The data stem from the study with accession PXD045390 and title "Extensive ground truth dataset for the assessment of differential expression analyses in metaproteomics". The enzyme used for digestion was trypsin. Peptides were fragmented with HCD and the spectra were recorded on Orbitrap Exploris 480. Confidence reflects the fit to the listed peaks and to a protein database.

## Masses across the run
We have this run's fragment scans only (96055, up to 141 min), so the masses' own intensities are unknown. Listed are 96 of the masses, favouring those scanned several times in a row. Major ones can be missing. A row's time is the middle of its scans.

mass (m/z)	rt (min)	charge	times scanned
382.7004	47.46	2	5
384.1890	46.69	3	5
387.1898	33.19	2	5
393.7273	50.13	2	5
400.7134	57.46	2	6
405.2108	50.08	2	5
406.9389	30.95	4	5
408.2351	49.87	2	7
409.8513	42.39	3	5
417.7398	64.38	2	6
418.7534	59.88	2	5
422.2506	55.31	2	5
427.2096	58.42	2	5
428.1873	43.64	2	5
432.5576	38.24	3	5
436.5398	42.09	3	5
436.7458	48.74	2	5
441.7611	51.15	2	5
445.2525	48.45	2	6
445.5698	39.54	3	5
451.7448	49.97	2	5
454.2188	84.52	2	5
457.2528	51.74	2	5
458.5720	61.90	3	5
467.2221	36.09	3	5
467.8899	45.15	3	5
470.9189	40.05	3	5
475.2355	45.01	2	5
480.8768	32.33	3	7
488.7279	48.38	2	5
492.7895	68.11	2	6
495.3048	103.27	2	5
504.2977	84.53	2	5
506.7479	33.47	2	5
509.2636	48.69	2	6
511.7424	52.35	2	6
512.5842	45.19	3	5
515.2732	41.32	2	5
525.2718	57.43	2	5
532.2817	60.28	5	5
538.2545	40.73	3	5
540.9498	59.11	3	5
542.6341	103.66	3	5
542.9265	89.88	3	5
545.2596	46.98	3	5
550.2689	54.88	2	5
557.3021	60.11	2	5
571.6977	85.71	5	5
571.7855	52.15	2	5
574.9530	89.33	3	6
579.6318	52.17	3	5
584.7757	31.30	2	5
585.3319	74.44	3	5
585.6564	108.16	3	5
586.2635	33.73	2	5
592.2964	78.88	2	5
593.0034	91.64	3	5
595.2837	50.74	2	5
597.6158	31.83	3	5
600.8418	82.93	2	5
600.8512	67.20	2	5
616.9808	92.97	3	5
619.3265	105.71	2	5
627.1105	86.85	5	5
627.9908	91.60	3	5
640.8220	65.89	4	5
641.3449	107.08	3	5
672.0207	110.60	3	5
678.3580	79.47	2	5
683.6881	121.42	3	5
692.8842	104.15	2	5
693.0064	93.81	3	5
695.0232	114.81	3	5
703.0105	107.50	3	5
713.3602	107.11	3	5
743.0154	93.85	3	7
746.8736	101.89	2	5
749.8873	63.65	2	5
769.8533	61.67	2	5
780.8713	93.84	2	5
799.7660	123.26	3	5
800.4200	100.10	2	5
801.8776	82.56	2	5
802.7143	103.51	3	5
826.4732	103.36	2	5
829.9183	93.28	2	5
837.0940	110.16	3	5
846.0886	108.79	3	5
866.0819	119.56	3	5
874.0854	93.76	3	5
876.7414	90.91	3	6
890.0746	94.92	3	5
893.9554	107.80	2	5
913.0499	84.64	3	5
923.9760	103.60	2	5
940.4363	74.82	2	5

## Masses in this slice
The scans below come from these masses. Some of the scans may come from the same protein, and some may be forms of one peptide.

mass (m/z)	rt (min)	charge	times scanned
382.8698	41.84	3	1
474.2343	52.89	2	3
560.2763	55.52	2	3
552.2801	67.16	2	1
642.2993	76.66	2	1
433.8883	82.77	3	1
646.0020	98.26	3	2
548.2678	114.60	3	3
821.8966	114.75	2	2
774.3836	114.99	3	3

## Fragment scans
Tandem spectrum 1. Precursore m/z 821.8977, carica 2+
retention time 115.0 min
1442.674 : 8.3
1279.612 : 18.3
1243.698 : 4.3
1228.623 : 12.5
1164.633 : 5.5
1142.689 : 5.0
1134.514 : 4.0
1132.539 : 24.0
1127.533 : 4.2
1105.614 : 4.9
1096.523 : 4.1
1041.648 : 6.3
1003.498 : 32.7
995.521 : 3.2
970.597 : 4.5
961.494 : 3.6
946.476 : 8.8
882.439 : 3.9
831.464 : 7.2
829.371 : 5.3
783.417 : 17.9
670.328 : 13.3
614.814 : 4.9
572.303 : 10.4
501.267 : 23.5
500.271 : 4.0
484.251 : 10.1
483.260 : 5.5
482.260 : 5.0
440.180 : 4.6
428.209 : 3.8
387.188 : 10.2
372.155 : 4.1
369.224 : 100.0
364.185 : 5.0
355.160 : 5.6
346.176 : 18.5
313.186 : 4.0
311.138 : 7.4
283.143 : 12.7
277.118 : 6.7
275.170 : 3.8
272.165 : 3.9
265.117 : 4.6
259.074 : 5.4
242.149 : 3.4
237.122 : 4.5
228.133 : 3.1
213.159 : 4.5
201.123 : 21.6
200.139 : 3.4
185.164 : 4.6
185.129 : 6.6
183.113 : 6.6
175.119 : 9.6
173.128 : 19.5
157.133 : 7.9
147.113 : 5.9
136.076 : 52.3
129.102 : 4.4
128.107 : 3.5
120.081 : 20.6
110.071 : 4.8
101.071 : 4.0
Interpretation: VTYFEGYLWDPPR
How sure: 0.99
Source protein: Pfk family kinase (RL0143, Q1MN20, Rhizobium johnstonii)
What each peak is: y3 (369.22), imm Y (136.08), y8 (1003.50), y9 (1132.54), b2 (201.12), imm F (120.08), a2 (173.13), b3-H2O (346.18), y10 (1279.61), y6 (783.42), y5 (670.33), internal YF-CO (283.14), y4 (484.25), y1 (175.12), y7 (946.48), y11 (1442.67), internal YF (311.14), internal FE (277.12), b2-H2O (183.11), b3 (364.19), internal YFE (440.18), internal TY (265.12), internal TY-CO (237.12)

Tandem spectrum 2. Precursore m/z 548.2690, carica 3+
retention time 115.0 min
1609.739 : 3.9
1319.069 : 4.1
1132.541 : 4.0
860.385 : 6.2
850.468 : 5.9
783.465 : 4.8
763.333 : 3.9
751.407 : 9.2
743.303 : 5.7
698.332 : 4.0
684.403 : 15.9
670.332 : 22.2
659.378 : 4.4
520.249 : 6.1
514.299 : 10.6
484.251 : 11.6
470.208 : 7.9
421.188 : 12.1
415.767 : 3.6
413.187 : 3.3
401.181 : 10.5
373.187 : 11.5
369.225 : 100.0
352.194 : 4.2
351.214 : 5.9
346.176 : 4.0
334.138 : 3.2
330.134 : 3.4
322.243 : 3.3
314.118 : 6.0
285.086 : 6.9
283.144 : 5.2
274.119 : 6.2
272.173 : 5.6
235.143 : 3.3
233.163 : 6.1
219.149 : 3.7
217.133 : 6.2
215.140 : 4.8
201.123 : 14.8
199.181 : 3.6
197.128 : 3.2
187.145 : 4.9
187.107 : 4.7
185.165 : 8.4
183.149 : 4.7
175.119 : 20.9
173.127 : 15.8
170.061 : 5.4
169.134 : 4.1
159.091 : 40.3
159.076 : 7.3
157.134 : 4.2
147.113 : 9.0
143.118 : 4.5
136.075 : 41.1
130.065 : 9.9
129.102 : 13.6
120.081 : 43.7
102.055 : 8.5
Same neutral mass as scan 1, in a different charge state and at about the same time. Recurring here: scan 1's b2, y1, y3, y4, y5 and y9.
Interpretation: VTYFEGYLWDPPR
How sure: 0.99
Source protein: Pfk family kinase (RL0143, Q1MN20, Rhizobium johnstonii)
What each peak is: y3 (369.23), imm F (120.08), imm Y (136.08), imm W (159.09), y5 (670.33), y1 (175.12), a2 (173.13), b2 (201.12), y4 (484.25), imm E (102.06), b7 (860.39), y3-H2O (351.21), y2 (272.17), y3-NH3 (352.19), b3-H2O (346.18), y9 (1132.54), internal FEG (334.14)

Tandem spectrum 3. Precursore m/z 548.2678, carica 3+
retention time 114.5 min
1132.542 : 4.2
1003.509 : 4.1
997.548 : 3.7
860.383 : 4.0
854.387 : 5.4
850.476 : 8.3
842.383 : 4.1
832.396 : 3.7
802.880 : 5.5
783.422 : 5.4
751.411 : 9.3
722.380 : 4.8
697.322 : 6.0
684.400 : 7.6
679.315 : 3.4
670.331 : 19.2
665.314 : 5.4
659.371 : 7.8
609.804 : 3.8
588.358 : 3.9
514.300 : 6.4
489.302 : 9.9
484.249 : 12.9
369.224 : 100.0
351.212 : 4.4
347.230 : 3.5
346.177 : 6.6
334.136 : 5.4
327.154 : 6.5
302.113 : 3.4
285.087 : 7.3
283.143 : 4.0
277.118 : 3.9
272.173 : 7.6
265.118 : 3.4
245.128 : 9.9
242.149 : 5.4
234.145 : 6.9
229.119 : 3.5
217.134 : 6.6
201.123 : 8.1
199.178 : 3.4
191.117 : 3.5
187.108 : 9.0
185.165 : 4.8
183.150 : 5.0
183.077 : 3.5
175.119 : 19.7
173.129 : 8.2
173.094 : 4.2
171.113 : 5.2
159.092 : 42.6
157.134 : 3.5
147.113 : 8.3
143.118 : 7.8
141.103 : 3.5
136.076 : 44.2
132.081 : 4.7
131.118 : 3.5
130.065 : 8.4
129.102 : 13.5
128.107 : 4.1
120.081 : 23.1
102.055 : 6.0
The same neutral mass as scan 1, at another charge and at about the same time. Shared peaks include scan 1's b2, y1, y3, y4, y5, y6, y8 and y9.
Interpretation: VTYFEGYLWDPPR
How sure: 0.99
Source protein: Pfk family kinase (RL0143, Q1MN20, Rhizobium johnstonii)
What each peak is: y3 (369.22), imm Y (136.08), imm W (159.09), imm F (120.08), y1 (175.12), y5 (670.33), y4 (484.25), a2 (173.13), b2 (201.12), y2 (272.17), b3-H2O (346.18), y5-NH3 2+ (327.15), b6 (697.32), imm E (102.06), y6 (783.42), y3-H2O (351.21), y9 (1132.54), y8 (1003.51), b7 (860.38), internal FE (277.12), internal WD (302.11), internal TY (265.12), b6-H2O (679.32)

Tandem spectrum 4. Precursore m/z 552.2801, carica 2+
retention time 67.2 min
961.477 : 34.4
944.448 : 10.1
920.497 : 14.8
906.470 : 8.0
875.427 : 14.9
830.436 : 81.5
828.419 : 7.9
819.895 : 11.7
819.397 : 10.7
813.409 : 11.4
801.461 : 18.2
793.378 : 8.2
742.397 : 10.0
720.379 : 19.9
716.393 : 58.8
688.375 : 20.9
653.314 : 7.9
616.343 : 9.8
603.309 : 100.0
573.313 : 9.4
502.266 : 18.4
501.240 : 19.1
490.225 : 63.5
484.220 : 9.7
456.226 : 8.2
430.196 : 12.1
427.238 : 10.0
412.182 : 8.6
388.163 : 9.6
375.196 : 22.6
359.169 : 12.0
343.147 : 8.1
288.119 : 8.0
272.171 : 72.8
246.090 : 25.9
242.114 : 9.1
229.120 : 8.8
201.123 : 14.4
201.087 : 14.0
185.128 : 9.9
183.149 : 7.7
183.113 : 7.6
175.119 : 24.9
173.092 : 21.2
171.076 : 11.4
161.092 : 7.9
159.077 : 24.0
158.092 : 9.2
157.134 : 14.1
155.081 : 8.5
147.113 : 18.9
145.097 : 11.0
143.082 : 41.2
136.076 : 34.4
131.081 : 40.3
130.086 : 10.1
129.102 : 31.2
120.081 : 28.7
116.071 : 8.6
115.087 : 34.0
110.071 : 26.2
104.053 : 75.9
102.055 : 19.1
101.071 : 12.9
Interpretation: AAMNLIDAER
How sure: 0.99
Source protein: Pfk family kinase (RL0143, Q1MN20, Rhizobium johnstonii)
What each peak is: y5 (603.31), y7 (830.44), imm M (104.05), y4 (490.23), y6 (716.39), b2 (143.08), y8 (961.48), a2 (115.09), internal MN (246.09), y1 (175.12), y3 (375.20), internal AE-CO (173.09), imm E (102.06), internal ID-CO (201.12), internal AE (201.09), y7-NH3 (813.41), y8-NH3 (944.45), b5-NH3 (484.22), b4 (388.16), y1-NH3 (158.09), internal ID (229.12)

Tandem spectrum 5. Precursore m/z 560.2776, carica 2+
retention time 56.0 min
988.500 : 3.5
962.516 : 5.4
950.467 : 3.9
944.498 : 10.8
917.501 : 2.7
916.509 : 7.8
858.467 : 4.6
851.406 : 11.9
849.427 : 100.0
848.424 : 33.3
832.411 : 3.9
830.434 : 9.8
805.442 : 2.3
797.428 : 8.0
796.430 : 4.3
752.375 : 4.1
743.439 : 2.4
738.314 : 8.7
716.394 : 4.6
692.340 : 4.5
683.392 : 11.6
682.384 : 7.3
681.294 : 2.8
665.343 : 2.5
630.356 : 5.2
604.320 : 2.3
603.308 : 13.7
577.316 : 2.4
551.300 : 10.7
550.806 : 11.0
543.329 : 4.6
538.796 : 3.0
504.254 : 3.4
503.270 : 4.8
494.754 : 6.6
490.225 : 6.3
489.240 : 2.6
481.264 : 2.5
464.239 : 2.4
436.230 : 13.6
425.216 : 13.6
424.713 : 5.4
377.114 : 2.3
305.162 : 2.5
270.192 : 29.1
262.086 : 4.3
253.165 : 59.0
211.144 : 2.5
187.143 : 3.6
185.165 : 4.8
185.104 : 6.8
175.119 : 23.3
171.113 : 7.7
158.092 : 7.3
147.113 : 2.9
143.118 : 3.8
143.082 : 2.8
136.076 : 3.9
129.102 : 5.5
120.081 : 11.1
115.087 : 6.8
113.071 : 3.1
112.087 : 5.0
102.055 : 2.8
Against scan 4, the neutral mass is about 16.00 Da heavier. The peaks in common include that scan's b2, y1, y4, y5, y6 and y7.
Interpretation: AAM[Oxidation]NLIDAER
How sure: 0.90
Source protein: Pfk family kinase (RL0143, Q1MN20, Rhizobium johnstonii)
What each peak is: y1 (175.12), y5 (603.31), y7 (830.43), y1-NH3 (158.09), a2 (115.09), y4 (490.23), imm R-NH3 (112.09), y6 (716.39), b2 (143.08), imm E (102.06), y8 2+ (489.24)

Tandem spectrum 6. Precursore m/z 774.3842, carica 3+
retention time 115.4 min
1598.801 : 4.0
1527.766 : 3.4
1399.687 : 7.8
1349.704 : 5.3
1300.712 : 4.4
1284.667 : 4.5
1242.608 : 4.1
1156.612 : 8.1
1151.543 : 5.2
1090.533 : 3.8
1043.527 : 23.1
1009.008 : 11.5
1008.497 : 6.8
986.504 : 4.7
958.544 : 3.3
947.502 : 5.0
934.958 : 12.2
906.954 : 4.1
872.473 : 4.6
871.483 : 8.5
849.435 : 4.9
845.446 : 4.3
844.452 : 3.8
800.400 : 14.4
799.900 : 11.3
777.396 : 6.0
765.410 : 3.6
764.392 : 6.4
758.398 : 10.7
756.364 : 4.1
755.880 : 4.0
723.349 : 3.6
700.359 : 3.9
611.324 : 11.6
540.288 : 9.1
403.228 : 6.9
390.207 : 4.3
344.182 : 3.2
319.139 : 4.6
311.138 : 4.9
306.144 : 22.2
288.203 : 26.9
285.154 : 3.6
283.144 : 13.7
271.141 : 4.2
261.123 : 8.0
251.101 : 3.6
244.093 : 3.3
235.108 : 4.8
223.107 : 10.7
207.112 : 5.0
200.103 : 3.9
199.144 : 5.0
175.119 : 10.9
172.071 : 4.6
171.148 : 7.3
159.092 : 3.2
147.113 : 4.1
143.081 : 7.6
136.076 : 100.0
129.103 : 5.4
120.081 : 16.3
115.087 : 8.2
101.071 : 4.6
Interpretation: AAYFGNVAQDQLGDIFAHDIR
How sure: 0.99
Source protein: Pfk family kinase (RL0143, Q1MN20, Rhizobium johnstonii)
What each peak is: imm Y (136.08), y2 (288.20), y9 (1043.53), b3 (306.14), imm F (120.08), y14 2+ isotope (800.40), internal YF-CO (283.14), y17 2+ (934.96), y5 (611.32), y14 2+ (799.90), y1 (175.12), y6 (758.40), y4 (540.29), y7 (871.48), a2 (115.09), y10 (1156.61), y12 (1399.69), b2 (143.08), y3 (403.23), y18 2+ (1008.50), y13 2+ (764.39), internal AY-CO (207.11), y15 2+ (849.44), internal YF (311.14), internal AY (235.11), y8 (986.50), internal FGN (319.14), imm Q (101.07), internal GN (172.07), y11 (1284.67), internal GNV (271.14), y14 (1598.80), y12 2+ (700.36), internal AQ (200.10), b7 (723.35), internal NVA (285.15), y13 (1527.77), internal QD (244.09)

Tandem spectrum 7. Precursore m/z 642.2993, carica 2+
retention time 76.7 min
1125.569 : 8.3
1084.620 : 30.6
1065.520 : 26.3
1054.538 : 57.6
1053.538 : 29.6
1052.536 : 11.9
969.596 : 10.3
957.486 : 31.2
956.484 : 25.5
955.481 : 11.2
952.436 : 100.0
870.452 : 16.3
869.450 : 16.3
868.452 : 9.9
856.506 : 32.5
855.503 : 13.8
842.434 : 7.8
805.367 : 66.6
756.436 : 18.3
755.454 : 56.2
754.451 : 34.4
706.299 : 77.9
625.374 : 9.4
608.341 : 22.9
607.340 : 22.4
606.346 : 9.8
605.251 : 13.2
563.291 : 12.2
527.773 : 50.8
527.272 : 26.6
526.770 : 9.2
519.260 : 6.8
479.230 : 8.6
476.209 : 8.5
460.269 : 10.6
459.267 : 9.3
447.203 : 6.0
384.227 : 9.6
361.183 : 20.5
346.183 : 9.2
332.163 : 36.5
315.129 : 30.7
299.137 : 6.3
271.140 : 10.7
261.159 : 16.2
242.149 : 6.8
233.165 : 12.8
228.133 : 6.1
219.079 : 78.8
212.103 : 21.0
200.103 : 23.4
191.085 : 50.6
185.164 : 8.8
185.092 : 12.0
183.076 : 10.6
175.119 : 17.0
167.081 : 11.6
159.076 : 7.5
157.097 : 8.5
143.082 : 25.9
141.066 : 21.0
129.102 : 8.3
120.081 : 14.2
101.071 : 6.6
Interpretation: SMIFVTEDGER
How sure: 0.99
Source protein: Pfk family kinase (RL0143, Q1MN20, Rhizobium johnstonii)
What each peak is: y8 (952.44), b2 (219.08), y6 (706.30), y7 (805.37), a2 (191.09), b3 (332.16), y9 (1065.52), y3 (361.18), y1 (175.12), imm F (120.08), y5 (605.25), b4 (479.23), y4 (476.21)

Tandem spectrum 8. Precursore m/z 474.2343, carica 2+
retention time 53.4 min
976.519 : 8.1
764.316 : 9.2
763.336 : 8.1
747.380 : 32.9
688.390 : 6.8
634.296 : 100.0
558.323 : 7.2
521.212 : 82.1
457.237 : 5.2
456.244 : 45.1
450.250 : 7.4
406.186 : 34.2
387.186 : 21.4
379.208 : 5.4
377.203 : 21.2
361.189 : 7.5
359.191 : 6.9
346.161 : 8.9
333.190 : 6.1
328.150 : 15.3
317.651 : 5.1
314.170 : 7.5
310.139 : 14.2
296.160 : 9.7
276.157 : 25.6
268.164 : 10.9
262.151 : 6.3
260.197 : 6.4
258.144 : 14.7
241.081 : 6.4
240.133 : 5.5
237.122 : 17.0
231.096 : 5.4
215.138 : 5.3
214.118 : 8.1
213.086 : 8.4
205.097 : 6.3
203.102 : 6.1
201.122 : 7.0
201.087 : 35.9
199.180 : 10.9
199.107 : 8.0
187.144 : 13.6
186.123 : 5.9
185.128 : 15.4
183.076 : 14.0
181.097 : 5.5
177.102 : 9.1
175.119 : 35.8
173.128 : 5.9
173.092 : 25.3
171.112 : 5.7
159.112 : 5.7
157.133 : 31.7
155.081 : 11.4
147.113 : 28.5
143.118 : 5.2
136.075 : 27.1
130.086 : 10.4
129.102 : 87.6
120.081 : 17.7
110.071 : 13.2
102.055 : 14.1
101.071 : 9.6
Interpretation: EAILDC[Carbamidomethyl]AR
How sure: 0.99
Source protein: Pfk family kinase (RL0143, Q1MN20, Rhizobium johnstonii)
What each peak is: y5 (634.30), y4 (521.21), b2 (201.09), y1 (175.12), y3 (406.19), y6 (747.38), a2 (173.09), a1 (102.06), b2-H2O (183.08), b3-H2O (296.16), b3 (314.17), y5 2+ (317.65)

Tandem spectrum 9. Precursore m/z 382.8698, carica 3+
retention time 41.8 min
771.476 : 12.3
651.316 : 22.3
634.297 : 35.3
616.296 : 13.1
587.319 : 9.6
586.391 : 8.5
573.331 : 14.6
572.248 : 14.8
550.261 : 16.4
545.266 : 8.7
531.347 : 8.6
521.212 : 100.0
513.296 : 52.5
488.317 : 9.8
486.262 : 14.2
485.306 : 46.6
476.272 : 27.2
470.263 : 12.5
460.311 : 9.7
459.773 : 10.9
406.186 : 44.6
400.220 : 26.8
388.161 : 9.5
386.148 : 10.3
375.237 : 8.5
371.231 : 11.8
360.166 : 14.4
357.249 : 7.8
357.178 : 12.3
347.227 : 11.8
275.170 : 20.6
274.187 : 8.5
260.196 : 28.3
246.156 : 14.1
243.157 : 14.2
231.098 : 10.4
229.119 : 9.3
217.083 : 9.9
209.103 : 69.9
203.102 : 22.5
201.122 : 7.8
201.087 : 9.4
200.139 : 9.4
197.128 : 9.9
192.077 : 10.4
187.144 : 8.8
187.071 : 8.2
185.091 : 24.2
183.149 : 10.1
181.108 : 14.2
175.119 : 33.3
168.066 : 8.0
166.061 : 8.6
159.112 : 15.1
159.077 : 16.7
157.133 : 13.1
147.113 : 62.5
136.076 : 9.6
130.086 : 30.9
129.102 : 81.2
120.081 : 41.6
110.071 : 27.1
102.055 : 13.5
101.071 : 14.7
Relative to scan 8, the neutral mass is about 199.13 Da heavier. Shared peaks include scan 8's y1, y3, y4 and y5. Shifted by that mass: scan 8's b2 to 400.22 (b4 here).
Interpretation: AKEAILDC[Carbamidomethyl]AR
How sure: 0.99
Source protein: Pfk family kinase (RL0143, Q1MN20, Rhizobium johnstonii)
What each peak is: y4 (521.21), y3 (406.19), y5 (634.30), y1 (175.12), b4 (400.22), y2 (246.16), imm E (102.06), b2 (200.14)

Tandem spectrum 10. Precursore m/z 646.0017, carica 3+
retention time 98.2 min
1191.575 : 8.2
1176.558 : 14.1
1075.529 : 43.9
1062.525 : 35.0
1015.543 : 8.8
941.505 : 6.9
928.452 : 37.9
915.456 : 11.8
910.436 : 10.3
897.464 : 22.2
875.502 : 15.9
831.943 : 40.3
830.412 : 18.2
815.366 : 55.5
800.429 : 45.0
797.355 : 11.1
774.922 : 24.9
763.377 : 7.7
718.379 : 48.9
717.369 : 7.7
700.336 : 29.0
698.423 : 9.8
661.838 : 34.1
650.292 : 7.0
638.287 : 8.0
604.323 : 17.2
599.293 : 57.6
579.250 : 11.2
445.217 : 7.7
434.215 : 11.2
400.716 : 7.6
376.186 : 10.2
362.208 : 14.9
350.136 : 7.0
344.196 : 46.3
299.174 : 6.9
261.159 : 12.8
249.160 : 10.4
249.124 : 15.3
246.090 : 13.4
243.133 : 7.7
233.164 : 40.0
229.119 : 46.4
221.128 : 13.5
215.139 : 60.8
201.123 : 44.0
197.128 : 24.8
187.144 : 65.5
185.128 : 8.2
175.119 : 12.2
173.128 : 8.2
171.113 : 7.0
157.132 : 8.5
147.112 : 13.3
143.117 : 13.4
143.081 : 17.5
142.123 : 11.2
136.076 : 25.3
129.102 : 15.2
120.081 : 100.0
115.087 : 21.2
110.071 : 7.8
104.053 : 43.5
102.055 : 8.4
Relative to scan 5, this peptide measures about 816.44 Da heavier. Shared peaks include scan 5's b2 and y1. Moved by the same mass, divided by the ion's charge: scan 5's y8 2+ to 897.46 (y15 2+ here).
Interpretation: AAMNLIDAERAELLYSR
How sure: 0.90
Source protein: Pfk family kinase (RL0143, Q1MN20, Rhizobium johnstonii)
What each peak is: y12 2+ (718.38), imm M (104.05), y14 2+ (831.94), y11 2+ (661.84), imm Y (136.08), y13 2+ (774.92), y15 2+ (897.46), a2 (115.09), b2 (143.08), y10 2+ (604.32), y1 (175.12), imm E (102.06)
Likely interfering peptide: VEFDPQLWEK (2+, m/z 645.82): y1 (147.11), b2 (229.12), b3 (376.19), y6 (800.43), y7 (915.46), y8 (1062.53)

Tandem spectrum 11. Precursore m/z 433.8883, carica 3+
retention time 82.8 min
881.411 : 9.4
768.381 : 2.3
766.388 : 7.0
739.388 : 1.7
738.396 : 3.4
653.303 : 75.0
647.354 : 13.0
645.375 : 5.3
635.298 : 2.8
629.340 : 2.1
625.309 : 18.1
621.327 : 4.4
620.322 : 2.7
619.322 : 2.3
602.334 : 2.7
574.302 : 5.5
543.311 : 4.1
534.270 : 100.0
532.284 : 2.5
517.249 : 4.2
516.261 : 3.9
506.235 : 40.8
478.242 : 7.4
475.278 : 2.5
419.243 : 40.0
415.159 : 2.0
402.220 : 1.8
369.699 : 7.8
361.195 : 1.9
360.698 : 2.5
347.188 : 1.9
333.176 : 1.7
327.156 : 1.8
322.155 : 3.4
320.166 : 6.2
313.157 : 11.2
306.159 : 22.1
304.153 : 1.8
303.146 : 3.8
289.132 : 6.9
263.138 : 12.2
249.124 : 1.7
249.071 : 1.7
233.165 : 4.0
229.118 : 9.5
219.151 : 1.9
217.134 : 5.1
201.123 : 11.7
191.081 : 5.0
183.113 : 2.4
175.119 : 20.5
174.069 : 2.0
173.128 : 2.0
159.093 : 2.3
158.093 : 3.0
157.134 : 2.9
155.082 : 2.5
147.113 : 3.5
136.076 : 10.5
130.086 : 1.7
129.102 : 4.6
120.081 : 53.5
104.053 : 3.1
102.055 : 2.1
Interpretation: YRGEFLDLMR
How sure: 0.99
Source protein: Pfk family kinase (RL0143, Q1MN20, Rhizobium johnstonii)
What each peak is: y4 (534.27), b5 (653.30), imm F (120.08), b4 (506.24), y3 (419.24), y2 (306.16), y1 (175.12), a5 (625.31), y5 (647.35), internal LD-CO (201.12), imm Y (136.08), internal LD (229.12), b7 (881.41), a4 (478.24), b6 (766.39), y2-NH3 (289.13), y4-NH3 (517.25), y4-H2O (516.26), b2-NH3 (303.15), a6 (738.40), imm M (104.05), y1-NH3 (158.09), b5-H2O (635.30), y5-H2O (629.34), imm E (102.06), y3-NH3 (402.22), b5 2+ (327.16)

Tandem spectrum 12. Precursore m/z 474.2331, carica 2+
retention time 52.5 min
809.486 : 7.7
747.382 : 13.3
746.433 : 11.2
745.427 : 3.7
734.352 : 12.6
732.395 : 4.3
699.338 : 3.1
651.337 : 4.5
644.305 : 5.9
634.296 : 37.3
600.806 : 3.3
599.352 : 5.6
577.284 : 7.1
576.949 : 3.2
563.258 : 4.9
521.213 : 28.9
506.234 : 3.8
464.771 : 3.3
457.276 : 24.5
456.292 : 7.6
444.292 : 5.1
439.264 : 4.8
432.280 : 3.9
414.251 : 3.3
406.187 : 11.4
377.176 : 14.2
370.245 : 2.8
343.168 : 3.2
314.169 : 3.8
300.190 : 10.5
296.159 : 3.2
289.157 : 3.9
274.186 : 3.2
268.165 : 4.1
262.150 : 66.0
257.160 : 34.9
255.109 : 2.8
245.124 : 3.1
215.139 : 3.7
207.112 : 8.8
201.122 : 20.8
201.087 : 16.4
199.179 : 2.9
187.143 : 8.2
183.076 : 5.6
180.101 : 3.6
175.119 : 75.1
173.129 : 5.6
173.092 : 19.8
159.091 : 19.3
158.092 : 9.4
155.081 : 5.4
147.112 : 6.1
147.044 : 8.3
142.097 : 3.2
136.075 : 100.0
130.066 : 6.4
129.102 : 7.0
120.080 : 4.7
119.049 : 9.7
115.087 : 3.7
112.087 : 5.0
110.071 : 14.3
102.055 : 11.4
Same precursor as scan 8. Shared peaks include scan 8's b2, b3, y1, y3, y4, y5 and y6.
Interpretation: EAILDC[Carbamidomethyl]AR
How sure: 0.99
Source protein: Pfk family kinase (RL0143, Q1MN20, Rhizobium johnstonii)
What each peak is: y1 (175.12), y5 (634.30), y4 (521.21), a2 (173.09), b2 (201.09), y6 (747.38), y3 (406.19), a1 (102.06), y1-NH3 (158.09), b2-H2O (183.08), imm R-NH3 (112.09), b3 (314.17), b3-H2O (296.16)

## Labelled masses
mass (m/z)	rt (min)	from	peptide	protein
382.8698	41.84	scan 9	AKEAILDC[Carbamidomethyl]AR	Pfk family kinase (Q1MN20)
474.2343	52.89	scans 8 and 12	EAILDC[Carbamidomethyl]AR	Pfk family kinase (Q1MN20)
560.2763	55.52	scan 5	AAM[Oxidation]NLIDAER	Pfk family kinase (Q1MN20)
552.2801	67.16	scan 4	AAMNLIDAER	Pfk family kinase (Q1MN20)
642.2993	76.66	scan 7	SMIFVTEDGER	Pfk family kinase (Q1MN20)
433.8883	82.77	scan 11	YRGEFLDLMR	Pfk family kinase (Q1MN20)
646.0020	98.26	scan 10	AAMNLIDAERAELLYSR	Pfk family kinase (Q1MN20)
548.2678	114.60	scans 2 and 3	VTYFEGYLWDPPR	Pfk family kinase (Q1MN20)
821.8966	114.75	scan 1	VTYFEGYLWDPPR	Pfk family kinase (Q1MN20)
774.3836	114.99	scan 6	AAYFGNVAQDQLGDIFAHDIR	Pfk family kinase (Q1MN20)

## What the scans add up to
- Scans 1, 2, 3, 4, 5, 6, 7, 8, 9, 10, 11 and 12: 8 peptides of Pfk family kinase (RL0143, Q1MN20, Rhizobium johnstonii). These scans cover residues 33-49, 75-95, 115-125, 152-174 and 196-205 of its 330 residues.